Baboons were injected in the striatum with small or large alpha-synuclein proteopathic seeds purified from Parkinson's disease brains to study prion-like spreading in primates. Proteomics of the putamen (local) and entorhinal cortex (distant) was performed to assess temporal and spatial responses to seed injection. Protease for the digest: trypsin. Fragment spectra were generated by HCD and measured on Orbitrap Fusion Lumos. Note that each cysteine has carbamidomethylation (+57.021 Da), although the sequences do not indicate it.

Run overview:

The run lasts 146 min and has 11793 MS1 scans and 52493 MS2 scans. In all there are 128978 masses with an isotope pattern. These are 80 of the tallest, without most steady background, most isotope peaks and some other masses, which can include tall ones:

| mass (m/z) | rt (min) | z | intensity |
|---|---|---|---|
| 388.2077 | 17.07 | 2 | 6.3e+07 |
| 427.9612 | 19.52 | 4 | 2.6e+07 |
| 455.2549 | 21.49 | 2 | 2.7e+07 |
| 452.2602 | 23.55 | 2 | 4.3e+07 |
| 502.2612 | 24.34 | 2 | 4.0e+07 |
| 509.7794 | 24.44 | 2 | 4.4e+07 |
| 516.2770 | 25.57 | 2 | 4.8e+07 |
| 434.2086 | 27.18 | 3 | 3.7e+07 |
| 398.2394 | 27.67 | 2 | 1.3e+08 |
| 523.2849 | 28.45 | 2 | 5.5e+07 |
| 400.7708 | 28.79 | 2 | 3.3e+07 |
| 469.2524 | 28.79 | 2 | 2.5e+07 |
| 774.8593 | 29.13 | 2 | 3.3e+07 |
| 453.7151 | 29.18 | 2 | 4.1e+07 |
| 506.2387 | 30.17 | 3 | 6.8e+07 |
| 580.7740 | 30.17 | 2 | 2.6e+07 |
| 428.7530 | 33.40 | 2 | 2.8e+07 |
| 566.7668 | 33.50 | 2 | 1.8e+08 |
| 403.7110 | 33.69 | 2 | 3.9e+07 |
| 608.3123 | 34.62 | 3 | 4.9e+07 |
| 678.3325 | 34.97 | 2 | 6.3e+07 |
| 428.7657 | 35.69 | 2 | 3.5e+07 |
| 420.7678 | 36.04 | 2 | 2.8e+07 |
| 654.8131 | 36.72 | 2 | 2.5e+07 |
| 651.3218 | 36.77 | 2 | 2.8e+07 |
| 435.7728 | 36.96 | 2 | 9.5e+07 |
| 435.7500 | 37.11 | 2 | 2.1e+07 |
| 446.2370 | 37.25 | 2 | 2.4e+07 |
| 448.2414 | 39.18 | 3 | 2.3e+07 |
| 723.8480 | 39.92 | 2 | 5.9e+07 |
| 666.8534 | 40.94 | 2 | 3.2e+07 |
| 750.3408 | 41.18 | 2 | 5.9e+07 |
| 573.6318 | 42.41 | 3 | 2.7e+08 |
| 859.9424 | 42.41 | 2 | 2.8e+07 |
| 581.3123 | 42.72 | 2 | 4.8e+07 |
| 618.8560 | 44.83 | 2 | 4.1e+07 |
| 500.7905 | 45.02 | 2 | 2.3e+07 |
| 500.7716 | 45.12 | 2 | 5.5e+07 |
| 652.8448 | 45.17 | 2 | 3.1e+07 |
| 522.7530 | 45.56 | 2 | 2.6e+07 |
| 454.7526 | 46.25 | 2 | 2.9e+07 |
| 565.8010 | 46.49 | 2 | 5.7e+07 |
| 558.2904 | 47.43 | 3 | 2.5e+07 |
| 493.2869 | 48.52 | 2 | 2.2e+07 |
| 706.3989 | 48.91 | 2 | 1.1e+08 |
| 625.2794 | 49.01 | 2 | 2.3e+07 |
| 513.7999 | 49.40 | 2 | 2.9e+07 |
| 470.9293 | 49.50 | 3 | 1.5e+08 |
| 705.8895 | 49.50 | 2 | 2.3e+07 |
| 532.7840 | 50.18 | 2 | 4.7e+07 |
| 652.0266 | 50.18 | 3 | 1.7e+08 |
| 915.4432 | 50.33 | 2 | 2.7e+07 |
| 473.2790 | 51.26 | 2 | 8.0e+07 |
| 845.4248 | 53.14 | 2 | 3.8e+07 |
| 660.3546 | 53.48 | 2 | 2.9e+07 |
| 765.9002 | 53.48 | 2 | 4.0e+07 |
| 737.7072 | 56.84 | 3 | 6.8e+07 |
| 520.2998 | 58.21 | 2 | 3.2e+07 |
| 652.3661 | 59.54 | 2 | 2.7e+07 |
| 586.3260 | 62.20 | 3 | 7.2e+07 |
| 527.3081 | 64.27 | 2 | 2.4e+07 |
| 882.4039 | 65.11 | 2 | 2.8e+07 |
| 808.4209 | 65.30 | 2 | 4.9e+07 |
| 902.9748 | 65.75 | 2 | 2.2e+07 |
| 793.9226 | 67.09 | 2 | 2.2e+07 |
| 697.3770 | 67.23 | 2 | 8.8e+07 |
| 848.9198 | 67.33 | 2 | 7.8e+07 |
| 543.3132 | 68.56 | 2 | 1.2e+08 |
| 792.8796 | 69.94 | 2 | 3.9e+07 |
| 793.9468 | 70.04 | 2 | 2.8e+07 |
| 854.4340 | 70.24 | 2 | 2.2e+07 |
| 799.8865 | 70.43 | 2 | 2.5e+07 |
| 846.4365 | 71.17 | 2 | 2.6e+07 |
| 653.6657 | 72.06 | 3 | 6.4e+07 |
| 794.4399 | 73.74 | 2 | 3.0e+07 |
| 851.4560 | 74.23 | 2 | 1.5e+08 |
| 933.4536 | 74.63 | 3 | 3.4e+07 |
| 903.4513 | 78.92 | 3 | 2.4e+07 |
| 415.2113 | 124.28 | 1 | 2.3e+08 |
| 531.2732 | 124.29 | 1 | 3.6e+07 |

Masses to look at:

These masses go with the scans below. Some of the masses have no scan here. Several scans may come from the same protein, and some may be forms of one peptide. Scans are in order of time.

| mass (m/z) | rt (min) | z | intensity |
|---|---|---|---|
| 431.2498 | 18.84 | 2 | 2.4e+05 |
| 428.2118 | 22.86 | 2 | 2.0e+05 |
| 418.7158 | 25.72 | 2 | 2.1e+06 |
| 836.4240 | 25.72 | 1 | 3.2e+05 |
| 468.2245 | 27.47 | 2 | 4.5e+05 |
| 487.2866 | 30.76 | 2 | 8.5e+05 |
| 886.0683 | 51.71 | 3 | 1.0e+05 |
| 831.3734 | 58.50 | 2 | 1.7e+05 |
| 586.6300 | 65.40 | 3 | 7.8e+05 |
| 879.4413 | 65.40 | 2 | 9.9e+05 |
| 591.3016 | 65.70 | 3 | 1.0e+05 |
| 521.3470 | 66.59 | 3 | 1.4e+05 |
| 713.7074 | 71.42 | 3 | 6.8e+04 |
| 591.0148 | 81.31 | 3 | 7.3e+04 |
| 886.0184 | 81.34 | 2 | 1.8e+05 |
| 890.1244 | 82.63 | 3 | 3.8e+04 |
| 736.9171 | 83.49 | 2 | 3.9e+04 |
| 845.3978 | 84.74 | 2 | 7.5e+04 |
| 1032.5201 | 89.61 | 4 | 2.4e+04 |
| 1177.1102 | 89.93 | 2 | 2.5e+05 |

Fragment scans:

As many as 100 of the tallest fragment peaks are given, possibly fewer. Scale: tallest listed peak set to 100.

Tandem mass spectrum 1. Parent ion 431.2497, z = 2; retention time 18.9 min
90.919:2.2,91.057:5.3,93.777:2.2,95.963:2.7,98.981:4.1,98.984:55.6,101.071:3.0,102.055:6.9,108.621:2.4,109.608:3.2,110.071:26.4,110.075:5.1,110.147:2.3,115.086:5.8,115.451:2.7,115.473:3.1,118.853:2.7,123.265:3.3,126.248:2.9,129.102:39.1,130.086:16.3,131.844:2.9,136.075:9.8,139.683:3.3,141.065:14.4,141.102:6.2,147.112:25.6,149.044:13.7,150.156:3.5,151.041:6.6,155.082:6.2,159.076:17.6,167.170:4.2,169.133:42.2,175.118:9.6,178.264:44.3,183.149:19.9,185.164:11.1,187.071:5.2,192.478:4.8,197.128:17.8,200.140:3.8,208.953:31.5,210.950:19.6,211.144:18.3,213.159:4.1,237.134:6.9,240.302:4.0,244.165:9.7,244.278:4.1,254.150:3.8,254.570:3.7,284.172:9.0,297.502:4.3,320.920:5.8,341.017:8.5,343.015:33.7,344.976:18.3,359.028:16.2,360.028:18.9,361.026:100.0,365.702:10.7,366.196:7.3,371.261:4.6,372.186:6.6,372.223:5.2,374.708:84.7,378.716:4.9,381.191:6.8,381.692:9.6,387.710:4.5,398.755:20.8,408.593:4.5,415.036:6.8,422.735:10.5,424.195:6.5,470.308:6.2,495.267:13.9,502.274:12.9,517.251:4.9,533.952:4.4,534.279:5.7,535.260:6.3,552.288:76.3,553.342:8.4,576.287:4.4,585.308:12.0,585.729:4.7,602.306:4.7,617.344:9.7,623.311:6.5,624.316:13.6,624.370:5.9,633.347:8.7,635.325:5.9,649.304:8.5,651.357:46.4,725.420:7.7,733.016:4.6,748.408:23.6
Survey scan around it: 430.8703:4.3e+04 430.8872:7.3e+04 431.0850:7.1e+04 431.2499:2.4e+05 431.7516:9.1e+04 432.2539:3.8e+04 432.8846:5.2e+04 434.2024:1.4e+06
First choice: LPVGPNHK
Estimated probability: 0.99
Alternative assignments: none in contention
Protein: NADH dehydrogenase [ubiquinone] 1 alpha subcomplex subunit 7 (NDUFA7, A0A2I3MU59, Papio anubis)
Annotation:
374.708 → y7²⁺
552.288 → y5
651.357 → y6
129.102 → y1-H2O
110.071 → immonium H
147.112 → y1
748.408 → y7
183.149 → a2
211.144 → b2
130.086 → y1-NH3
495.267 → y4
422.735 → precursor-NH3²⁺
284.172 → y2
366.196 → y7-NH3²⁺
381.191 → y3-NH3
535.260 → y5-NH3
602.306 → int(PVGPNH)
254.150 → int(PVG)

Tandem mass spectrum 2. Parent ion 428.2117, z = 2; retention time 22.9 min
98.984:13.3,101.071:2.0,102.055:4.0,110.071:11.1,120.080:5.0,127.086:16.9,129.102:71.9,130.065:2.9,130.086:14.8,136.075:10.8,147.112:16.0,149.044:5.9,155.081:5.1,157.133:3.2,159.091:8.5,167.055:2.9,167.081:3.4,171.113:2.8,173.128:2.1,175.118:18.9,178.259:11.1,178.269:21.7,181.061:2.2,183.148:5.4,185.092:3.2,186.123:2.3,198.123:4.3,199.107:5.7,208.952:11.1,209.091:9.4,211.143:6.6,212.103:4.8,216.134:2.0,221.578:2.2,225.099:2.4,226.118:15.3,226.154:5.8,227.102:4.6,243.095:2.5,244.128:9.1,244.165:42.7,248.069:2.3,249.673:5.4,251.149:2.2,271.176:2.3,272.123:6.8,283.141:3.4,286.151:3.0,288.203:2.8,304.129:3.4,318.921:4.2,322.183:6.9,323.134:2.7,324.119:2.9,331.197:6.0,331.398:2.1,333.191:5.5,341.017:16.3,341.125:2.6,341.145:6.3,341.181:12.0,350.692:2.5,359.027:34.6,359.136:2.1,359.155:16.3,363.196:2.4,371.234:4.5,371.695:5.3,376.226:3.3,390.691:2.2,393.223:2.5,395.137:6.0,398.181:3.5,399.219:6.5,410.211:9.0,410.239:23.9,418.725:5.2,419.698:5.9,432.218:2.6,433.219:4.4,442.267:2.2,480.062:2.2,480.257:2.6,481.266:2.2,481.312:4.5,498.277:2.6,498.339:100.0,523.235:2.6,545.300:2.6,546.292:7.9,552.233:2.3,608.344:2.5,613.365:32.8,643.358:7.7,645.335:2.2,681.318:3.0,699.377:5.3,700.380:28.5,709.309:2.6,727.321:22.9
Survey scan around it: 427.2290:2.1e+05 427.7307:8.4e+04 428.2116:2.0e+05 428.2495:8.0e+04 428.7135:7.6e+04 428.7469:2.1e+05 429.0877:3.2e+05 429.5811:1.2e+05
First choice: unidentified

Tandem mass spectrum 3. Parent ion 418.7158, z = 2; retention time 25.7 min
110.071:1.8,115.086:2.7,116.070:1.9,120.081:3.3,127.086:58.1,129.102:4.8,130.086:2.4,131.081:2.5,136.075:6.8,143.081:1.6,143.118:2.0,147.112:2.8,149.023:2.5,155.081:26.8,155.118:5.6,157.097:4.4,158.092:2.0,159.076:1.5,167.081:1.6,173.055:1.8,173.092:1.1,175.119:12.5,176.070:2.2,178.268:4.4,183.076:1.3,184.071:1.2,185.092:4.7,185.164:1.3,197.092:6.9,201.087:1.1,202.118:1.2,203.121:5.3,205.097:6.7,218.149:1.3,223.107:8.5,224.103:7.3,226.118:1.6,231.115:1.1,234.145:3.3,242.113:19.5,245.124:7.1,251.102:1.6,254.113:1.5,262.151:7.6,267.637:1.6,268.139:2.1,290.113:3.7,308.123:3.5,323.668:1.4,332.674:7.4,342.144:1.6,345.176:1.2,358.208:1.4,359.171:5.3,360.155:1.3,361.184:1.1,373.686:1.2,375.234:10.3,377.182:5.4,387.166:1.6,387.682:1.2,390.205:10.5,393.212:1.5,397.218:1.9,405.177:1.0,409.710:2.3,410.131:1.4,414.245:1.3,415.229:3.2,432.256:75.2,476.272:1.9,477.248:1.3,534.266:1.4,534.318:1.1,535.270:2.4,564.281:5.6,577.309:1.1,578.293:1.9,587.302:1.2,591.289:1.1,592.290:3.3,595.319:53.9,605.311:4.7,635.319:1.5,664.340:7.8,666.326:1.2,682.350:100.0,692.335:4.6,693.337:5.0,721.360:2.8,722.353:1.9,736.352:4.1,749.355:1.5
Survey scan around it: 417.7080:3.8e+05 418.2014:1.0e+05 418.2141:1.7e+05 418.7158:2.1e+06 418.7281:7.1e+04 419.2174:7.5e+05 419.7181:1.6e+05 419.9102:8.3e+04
First choice: GPSYGLSR
Estimated probability: 0.99
Alternative assignments: none in contention
Protein: Transgelin (TAGLN3, A0A2I3N481, Papio anubis)
Annotation:
682.350 → y6
432.256 → y4
127.086 → a2
595.319 → y5
155.081 → b2
242.113 → b3
175.119 → y1
390.205 → y7²⁺
375.234 → y3
223.107 → int(SY-CO)
664.340 → y6-H2O
262.151 → y2
332.674 → y6-H2O²⁺
224.103 → b3-H2O
245.124 → y2-NH3
136.075 → immonium Y
377.182 → a4
185.092 → int(PS)
157.097 → int(PS-CO)
290.113 → int(SYG-H2O)
308.123 → int(SYG)
415.229 → y4-NH3
409.710 → precursor-H2O²⁺
158.092 → y1-NH3
578.293 → y5-NH3
387.166 → b4-H2O
167.081 → int(PS-H2O)
251.102 → int(SY)
358.208 → y3-NH3
414.245 → y4-H2O
577.309 → y5-H2O
405.177 → b4

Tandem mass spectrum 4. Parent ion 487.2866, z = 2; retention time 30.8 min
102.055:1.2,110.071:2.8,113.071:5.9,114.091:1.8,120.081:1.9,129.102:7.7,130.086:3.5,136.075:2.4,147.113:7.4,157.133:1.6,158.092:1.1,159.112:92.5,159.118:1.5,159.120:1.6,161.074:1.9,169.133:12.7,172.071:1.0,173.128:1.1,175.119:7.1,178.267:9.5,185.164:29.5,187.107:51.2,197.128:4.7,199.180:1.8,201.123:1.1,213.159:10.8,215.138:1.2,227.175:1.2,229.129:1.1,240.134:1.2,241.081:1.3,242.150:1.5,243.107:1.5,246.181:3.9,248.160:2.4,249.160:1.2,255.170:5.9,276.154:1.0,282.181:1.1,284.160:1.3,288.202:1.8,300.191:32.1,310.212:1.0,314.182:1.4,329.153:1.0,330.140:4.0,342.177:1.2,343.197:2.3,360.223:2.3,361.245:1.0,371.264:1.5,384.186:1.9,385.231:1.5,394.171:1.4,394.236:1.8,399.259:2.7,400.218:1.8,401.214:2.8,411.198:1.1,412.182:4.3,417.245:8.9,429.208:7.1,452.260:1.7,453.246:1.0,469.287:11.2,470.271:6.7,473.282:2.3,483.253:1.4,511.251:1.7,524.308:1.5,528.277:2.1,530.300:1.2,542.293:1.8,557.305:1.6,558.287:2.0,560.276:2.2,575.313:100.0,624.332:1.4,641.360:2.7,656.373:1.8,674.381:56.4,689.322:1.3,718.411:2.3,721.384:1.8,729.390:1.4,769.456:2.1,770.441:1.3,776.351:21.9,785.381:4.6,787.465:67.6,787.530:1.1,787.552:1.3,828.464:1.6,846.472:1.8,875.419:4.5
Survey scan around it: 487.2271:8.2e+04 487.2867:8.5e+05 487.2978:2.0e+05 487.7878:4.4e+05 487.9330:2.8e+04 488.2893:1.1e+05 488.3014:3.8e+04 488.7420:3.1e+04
First choice: SVLVSAGNVK
Estimated probability: 0.99
Alternative assignments: none in contention
Protein: Cytoplasmic dynein 1 heavy chain 1 (DYNC1H1, A0A2I3M4W4, Papio anubis)
Annotation:
575.313 → y6
159.112 → a2
787.465 → y8
674.381 → y7
187.107 → b2
300.191 → b3
185.164 → int(VL-CO)
213.159 → int(VL)
417.245 → y4
129.102 → y1-H2O
147.113 → y1
330.140 → int(SAGN)
246.181 → y2
130.086 → y1-NH3
399.259 → b4
360.223 → y3
343.197 → y3-NH3
769.456 → y8-H2O
558.287 → y6-NH3
656.373 → y7-H2O
394.236 → y8²⁺
400.218 → y4-NH3
557.305 → y6-H2O
371.264 → a4
243.107 → int(AGN)
385.231 → y8-H2O²⁺
770.441 → y8-NH3
342.177 → int(AGNV)
282.181 → b3-H2O
172.071 → int(GN)
Probably mixed in: KQDFPLVK (2+), giving y6 718.411, b6 729.390, b7 828.464, y7 846.472

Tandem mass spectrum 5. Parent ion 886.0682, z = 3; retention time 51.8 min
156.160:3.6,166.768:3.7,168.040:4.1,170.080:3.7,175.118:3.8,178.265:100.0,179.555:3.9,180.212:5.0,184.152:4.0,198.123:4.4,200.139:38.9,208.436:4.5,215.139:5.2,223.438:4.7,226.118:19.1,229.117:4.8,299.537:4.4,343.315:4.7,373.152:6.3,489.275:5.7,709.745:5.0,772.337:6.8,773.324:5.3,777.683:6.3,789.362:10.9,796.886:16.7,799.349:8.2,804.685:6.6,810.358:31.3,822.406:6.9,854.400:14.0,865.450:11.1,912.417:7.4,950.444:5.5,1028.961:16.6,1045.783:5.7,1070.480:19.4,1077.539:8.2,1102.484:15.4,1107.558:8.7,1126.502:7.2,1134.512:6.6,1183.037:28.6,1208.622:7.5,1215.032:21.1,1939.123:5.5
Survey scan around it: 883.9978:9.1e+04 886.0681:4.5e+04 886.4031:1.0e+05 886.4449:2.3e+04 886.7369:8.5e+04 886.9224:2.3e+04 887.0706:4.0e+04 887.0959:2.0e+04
First choice: NIPQM[+15.9949]SFDDTEREPDQTFSLNR
Estimated probability: 0.90
Alternative assignments: none in contention
Protein: PITH domain-containing protein 1 (PITHD1, A0A096NWC7, Papio anubis)
Annotation:
200.139 → a2
810.358 → y20³⁺
1183.037 → y20-CH4SO²⁺
1215.032 → y20²⁺
1070.480 → y18-CH4SO²⁺
796.886 → y13²⁺
1028.961 → y17²⁺
1102.484 → y18²⁺
854.400 → y14²⁺
865.450 → y7
1077.539 → y9
373.152 → int(PQM[+15.9949])
489.275 → y4
175.118 → y1

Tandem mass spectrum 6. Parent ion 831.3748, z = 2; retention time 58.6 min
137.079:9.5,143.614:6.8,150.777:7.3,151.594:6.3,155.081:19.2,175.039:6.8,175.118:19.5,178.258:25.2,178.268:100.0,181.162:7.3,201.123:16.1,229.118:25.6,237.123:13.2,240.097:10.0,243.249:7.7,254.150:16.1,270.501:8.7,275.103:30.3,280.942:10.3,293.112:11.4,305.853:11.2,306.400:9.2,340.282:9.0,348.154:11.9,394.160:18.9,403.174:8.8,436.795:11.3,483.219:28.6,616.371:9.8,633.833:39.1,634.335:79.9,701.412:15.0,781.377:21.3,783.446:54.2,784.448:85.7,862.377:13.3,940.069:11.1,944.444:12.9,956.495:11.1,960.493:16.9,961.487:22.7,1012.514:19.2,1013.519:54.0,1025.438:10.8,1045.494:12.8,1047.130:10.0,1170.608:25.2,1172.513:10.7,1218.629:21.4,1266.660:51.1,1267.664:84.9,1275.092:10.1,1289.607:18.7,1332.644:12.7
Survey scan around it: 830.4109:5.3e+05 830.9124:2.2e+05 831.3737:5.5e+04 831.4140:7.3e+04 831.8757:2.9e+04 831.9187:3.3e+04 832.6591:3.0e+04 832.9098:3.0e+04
First choice: EQDPFTYDYQSLR
Estimated probability: 0.90
Alternative assignments: none in contention
Protein: FXYD domain-containing ion transport regulator (FXYD1, A0A0A0MUU3, Papio anubis)
Annotation:
781.377 → y6
175.118 → y1
1289.607 → y10
944.444 → y7
1045.494 → y8
240.097 → b2-H2O

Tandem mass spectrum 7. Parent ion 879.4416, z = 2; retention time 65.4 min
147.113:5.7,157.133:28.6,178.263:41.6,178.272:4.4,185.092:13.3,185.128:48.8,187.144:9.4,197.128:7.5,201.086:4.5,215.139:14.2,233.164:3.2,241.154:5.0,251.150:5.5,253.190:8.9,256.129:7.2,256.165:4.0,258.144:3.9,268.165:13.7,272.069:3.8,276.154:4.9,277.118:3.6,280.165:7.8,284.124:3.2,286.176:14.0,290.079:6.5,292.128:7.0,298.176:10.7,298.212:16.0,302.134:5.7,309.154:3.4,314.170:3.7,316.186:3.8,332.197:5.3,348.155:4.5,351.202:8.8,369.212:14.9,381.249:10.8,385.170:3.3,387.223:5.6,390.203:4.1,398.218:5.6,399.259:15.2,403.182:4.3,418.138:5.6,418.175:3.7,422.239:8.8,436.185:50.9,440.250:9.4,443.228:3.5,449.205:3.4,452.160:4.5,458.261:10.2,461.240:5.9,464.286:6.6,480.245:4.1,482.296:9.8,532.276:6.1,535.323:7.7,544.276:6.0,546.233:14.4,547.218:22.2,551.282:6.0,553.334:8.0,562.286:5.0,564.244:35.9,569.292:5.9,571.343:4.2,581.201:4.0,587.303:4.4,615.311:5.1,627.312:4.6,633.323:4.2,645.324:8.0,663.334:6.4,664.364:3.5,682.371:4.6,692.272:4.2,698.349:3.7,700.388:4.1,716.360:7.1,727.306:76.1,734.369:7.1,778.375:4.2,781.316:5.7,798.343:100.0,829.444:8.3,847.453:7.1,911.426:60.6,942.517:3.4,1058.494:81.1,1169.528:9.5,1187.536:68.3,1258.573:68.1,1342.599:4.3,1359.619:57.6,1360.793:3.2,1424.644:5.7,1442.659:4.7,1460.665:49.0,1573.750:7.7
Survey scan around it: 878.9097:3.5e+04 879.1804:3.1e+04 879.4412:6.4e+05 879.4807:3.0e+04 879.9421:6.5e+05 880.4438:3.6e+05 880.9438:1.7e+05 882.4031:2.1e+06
First choice: LALTTAEFLAYQCEK
Estimated probability: 0.99
Alternative assignments: none in contention
Protein: V-type proton ATPase subunit B, brain isoform (ATP6V1B2, A0A096MY74, Papio anubis)
Annotation:
798.343 → y6
1058.494 → y8
727.306 → y5
1187.536 → y9
1258.573 → y10
911.426 → y7
1359.619 → y11
436.185 → y3
1460.665 → y12
185.128 → b2
564.244 → y4
157.133 → a2
547.218 → y4-NH3
298.212 → b3
399.259 → b4
546.233 → y4-H2O
215.139 → int(LT)
286.176 → int(ALT)
268.165 → int(ALT-H2O)
381.249 → b4-H2O
298.176 → int(LTT-H2O)
482.296 → b5-H2O
1169.528 → y9-H2O
187.144 → int(LT-CO)
829.444 → b8-H2O
553.334 → b6-H2O
1573.750 → y13
197.128 → int(LT-H2O)
847.453 → b8
292.128 → int(YQ)
290.079 → int(CE)
461.240 → int(AEFL)
147.113 → y1
781.316 → y6-NH3
302.134 → int(TAE)
418.138 → int(QCE)
387.223 → int(ALTT)
332.197 → int(FLA)
276.154 → y2
1442.659 → y12-H2O
682.371 → b7-H2O
201.086 → int(AE)
348.155 → int(AEF)
452.160 → int(YQC)
1342.599 → y11-NH3
403.182 → int(TTAE)
778.375 → y13-H2O²⁺
571.343 → b6
390.203 → int(EFL)
700.388 → b7
581.201 → int(YQCE)
258.144 → y2-H2O
316.186 → int(LTT)
272.069 → int(CE-H2O)
418.175 → y3-H2O
277.118 → int(EF)
449.205 → int(TAEF)
284.124 → int(TAE-H2O)

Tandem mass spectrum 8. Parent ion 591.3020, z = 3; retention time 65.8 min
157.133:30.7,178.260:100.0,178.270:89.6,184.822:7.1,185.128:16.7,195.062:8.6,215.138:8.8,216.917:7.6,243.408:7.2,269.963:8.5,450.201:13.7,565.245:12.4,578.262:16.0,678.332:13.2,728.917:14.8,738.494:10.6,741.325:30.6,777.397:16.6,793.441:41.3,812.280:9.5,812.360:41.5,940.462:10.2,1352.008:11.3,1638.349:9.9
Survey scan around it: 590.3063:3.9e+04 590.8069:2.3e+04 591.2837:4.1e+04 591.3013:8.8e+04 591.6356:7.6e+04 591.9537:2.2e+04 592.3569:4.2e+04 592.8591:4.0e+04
First choice: LALTTAEFLAYQCE[+14.0157]K
Estimated probability: 0.40
Alternative assignments: none in contention
Protein: V-type proton ATPase subunit B, brain isoform (ATP6V1B2, A0A096MY74, Papio anubis), if the peptide is right
Annotation:
812.360 → y6
157.133 → a2
741.325 → y5
185.128 → b2
578.262 → y4
450.201 → y3

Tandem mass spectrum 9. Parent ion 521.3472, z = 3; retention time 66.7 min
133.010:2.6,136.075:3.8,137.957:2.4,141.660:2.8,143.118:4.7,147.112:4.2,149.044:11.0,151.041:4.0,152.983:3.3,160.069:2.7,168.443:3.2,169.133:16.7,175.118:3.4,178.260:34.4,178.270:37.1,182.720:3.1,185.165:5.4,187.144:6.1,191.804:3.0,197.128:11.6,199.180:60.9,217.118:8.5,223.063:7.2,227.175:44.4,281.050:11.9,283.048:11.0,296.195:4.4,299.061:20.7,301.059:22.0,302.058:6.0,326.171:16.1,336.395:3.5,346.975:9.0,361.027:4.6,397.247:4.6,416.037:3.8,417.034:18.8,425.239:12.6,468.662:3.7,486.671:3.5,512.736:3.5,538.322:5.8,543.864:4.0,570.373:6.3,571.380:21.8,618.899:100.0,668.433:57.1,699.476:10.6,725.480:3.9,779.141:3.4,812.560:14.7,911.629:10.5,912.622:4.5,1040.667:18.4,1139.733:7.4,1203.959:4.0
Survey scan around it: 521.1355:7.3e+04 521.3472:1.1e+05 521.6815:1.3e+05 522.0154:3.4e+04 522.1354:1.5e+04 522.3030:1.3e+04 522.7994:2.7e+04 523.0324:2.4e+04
First choice: ILVPVEVIKPITLK
Estimated probability: 0.99
Alternative assignments: none in contention
Protein: Plexin-A4 (PLXNA4, A0A096NEW7, Papio anubis)
Annotation:
618.899 → y11²⁺
199.180 → a2
668.433 → y12²⁺
227.175 → b2
571.380 → y5
1040.667 → y9
169.133 → int(VP-CO)
326.171 → int(PVE)
812.560 → y7
425.239 → int(VPVE)
197.128 → int(VP)
699.476 → y6
911.629 → y8
1139.733 → y10
570.373 → y10²⁺
538.322 → int(PVEVI)
296.195 → int(VPV)
147.112 → y1

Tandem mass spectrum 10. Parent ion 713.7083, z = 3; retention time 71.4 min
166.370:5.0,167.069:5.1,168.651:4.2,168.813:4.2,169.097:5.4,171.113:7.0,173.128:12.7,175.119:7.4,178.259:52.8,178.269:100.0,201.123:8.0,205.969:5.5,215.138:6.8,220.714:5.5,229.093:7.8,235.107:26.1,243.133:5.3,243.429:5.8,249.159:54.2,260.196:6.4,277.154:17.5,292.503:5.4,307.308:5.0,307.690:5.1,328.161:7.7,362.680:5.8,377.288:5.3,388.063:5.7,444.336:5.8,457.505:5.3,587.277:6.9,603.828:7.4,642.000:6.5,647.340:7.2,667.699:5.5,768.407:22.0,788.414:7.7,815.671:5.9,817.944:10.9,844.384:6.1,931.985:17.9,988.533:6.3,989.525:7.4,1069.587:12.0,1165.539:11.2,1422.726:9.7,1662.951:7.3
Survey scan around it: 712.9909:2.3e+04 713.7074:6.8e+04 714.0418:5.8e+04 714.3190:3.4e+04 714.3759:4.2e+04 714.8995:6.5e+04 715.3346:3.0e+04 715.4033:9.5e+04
First choice: YLNNVIESHTEFIFATIK
Estimated probability: 0.99
Alternative assignments: none in contention
Protein: Isoleucine--tRNA ligase, cytoplasmic (IARS1, A0A096P232, Papio anubis)
Annotation:
249.159 → a2
768.407 → y13²⁺
931.985 → y16²⁺
277.154 → b2
1069.587 → y9
817.944 → y14²⁺
1422.726 → y12
328.161 → int(NNV)
603.828 → y10²⁺
647.340 → y11²⁺
587.277 → b5-NH3
260.196 → y2
988.533 → y17²⁺

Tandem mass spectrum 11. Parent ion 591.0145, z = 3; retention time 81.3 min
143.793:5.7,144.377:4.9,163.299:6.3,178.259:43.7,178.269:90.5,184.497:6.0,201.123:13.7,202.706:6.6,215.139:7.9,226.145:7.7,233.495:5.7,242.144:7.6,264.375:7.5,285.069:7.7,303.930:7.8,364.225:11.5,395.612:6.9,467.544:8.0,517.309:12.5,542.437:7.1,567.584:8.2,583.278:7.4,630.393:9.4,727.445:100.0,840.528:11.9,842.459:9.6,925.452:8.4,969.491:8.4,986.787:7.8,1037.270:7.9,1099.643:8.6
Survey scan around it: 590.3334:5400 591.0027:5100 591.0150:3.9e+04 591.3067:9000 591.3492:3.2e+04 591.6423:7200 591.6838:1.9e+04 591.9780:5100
First choice: LSLSSAISTALPLTQLR
Estimated probability: 0.90
Alternative assignments: none in contention
Protein: Cytoplasmic dynein 1 heavy chain 1 (DYNC1H1, A0A2I3M4W4, Papio anubis)
Annotation:
727.445 → y6
201.123 → b2
517.309 → y4
840.528 → y7
364.225 → y6²⁺
842.459 → b9-H2O
630.393 → y5
1099.643 → y10

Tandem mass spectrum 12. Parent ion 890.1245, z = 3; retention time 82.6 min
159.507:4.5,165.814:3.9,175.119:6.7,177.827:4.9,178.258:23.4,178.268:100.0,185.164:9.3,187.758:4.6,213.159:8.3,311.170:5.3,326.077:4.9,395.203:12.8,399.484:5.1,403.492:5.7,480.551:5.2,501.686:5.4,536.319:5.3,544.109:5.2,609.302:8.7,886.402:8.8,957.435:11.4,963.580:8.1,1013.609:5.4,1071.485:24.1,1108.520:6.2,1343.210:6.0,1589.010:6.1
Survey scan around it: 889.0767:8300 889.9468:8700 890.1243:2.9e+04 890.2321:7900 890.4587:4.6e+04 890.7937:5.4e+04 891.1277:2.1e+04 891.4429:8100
First choice: VILQPIEGIVGSDYINANYVDGYR
Estimated probability: 0.90
Alternative assignments: none in contention
Protein: Receptor-type tyrosine-protein phosphatase S (PTPRS, A0A2I3LET0, Papio anubis)
Annotation:
1071.485 → y9
395.203 → y3
957.435 → y8
185.164 → a2
886.402 → y7
609.302 → y5
213.159 → b2
963.580 → b9
175.119 → y1

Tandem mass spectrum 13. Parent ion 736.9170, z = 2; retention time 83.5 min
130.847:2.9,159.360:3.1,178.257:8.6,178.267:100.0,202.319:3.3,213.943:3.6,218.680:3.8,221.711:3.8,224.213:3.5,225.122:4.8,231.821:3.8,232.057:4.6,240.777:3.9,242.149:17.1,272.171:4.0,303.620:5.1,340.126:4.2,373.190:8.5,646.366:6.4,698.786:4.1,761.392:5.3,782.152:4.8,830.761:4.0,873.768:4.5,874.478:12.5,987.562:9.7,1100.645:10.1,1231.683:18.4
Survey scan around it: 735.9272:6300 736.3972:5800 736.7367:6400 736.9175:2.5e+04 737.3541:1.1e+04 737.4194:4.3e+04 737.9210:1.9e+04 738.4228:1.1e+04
First choice: LQMLIIDNFIPR
Estimated probability: 0.99
Alternative assignments: none in contention
Protein: Kinesin-like protein (KIF3A, A0A2I3M0E4, Papio anubis)
Annotation:
1231.683 → y10
242.149 → b2
874.478 → y7
1100.645 → y9
987.562 → y8
373.190 → b3
646.366 → y5
761.392 → y6
225.122 → b2-NH3
272.171 → y2

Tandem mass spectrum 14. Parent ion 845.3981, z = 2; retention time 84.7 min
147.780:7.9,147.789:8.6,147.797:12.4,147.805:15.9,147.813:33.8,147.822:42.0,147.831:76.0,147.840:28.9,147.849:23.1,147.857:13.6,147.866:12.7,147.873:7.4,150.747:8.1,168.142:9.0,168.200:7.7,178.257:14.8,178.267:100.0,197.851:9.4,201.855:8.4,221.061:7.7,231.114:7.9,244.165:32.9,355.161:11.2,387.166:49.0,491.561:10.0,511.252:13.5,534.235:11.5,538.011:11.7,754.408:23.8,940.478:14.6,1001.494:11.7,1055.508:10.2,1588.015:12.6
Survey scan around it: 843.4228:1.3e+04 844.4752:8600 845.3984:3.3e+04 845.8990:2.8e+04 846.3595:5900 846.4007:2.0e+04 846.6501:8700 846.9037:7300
First choice: [-17.0265]-QFQFTDWPEQGVPK
Estimated probability: 0.90
Alternative assignments: none in contention
Protein: Receptor-type tyrosine-protein phosphatase S (PTPRS, A0A2I3LET0, Papio anubis)
Annotation:
387.166 → b3
244.165 → y2
754.408 → y7
940.478 → y8
511.252 → int(PEQGV)
534.235 → b4
355.161 → int(PEQ)
1055.508 → y9
231.114 → a2

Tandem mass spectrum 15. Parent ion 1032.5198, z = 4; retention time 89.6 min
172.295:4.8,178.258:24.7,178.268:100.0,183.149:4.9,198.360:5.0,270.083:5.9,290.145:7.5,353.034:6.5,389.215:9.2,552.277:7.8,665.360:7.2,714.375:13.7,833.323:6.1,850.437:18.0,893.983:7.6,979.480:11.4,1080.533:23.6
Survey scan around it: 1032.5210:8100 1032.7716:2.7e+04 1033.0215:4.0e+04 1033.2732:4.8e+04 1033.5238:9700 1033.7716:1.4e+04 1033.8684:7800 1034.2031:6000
First choice: NGSITQIPILTM[+15.9949]PNDDITHPIPDLTGYITEGQIYVDR
Estimated probability: 0.60
Alternative assignments: none in contention
Protein: V-type proton ATPase subunit B, brain isoform (ATP6V1B2, A0A096MY74, Papio anubis), if the peptide is right
Annotation:
1080.533 → y9
850.437 → y7
714.375 → b7
979.480 → y8
389.215 → y3
552.277 → y4
290.145 → y2
665.360 → y5

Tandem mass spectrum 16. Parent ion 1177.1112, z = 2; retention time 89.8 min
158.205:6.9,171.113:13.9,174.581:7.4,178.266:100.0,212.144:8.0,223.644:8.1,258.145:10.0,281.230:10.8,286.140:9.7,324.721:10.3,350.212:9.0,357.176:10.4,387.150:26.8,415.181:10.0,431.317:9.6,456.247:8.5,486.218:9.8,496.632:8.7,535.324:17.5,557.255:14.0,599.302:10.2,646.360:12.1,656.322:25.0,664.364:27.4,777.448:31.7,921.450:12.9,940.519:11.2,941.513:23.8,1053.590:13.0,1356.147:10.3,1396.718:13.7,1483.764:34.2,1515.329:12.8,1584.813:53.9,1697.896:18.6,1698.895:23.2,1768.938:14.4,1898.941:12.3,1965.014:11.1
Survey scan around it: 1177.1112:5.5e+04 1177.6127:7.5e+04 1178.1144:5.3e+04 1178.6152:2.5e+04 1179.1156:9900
First choice: AVVGEEALTSDDLLYLEFLQK
Estimated probability: 0.99
Alternative assignments: none in contention
Protein: V-type proton ATPase subunit B, brain isoform (ATP6V1B2, A0A096MY74, Papio anubis)
Annotation:
1584.813 → y13
1483.764 → y12
777.448 → y6
664.364 → y5
387.150 → int(GEEA)
656.322 → b7
1698.895 → y14 13C
1697.896 → y14
535.324 → y4
1768.938 → y15
171.113 → b2
1396.718 → y11
1053.590 → y8
646.360 → y5-H2O
940.519 → y7
415.181 → int(VGEE)
258.145 → y2-NH3
286.140 → int(VGE)
456.247 → b5

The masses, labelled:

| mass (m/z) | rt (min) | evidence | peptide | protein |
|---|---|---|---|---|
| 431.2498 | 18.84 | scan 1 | LPVGPNHK | NDUFA7 |
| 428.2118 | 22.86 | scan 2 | no label | - |
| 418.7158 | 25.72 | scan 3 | GPSYGLSR | TAGLN3 |
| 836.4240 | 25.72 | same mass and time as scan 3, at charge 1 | GPSYGLSR | TAGLN3 |
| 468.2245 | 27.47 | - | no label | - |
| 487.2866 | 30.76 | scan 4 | SVLVSAGNVK | DYNC1H1 |
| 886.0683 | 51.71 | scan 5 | NIPQM[+15.9949]SFDDTEREPDQTFSLNR | PITHD1 |
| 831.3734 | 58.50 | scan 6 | EQDPFTYDYQSLR | FXYD1 |
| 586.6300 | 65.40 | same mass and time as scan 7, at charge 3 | LALTTAEFLAYQCEK | ATP6V1B2 |
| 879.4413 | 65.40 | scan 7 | LALTTAEFLAYQCEK | ATP6V1B2 |
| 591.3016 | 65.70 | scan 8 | LALTTAEFLAYQCE[+14.0157]K (only a guess) | ATP6V1B2, if the peptide is right |
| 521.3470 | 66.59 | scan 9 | ILVPVEVIKPITLK | PLXNA4 |
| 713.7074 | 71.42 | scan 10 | YLNNVIESHTEFIFATIK | IARS1 |
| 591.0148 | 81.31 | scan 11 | LSLSSAISTALPLTQLR | DYNC1H1 |
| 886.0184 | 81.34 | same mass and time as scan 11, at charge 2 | LSLSSAISTALPLTQLR | DYNC1H1 |
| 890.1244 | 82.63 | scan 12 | VILQPIEGIVGSDYINANYVDGYR | PTPRS |
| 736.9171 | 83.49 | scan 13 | LQMLIIDNFIPR | KIF3A |
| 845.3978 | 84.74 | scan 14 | [-17.0265]-QFQFTDWPEQGVPK | PTPRS |
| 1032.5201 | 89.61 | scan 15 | NGSITQIPILTM[+15.9949]PNDDITHPIPDLTGYITEGQIYVDR (uncertain) | ATP6V1B2, if the peptide is right |
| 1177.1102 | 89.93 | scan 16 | AVVGEEALTSDDLLYLEFLQK | ATP6V1B2 |

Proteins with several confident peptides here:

- Scans 4 and 11: 2 peptides of Cytoplasmic dynein 1 heavy chain 1 (DYNC1H1, A0A2I3M4W4, Papio anubis). These scans cover residues 2095-2104 and 4575-4591 of its 4646 residues.
- Scans 7 and 16: 2 peptides of V-type proton ATPase subunit B, brain isoform (ATP6V1B2, A0A096MY74, Papio anubis). These scans cover residues 398-412 and 558-578 of its 632 residues. Scans 8 and 15 may belong here too.
- Scans 12 and 14: 2 peptides of Receptor-type tyrosine-protein phosphatase S (PTPRS, A0A2I3LET0, Papio anubis). These scans cover residues 1433-1456 and 1838-1851 of its 1948 residues.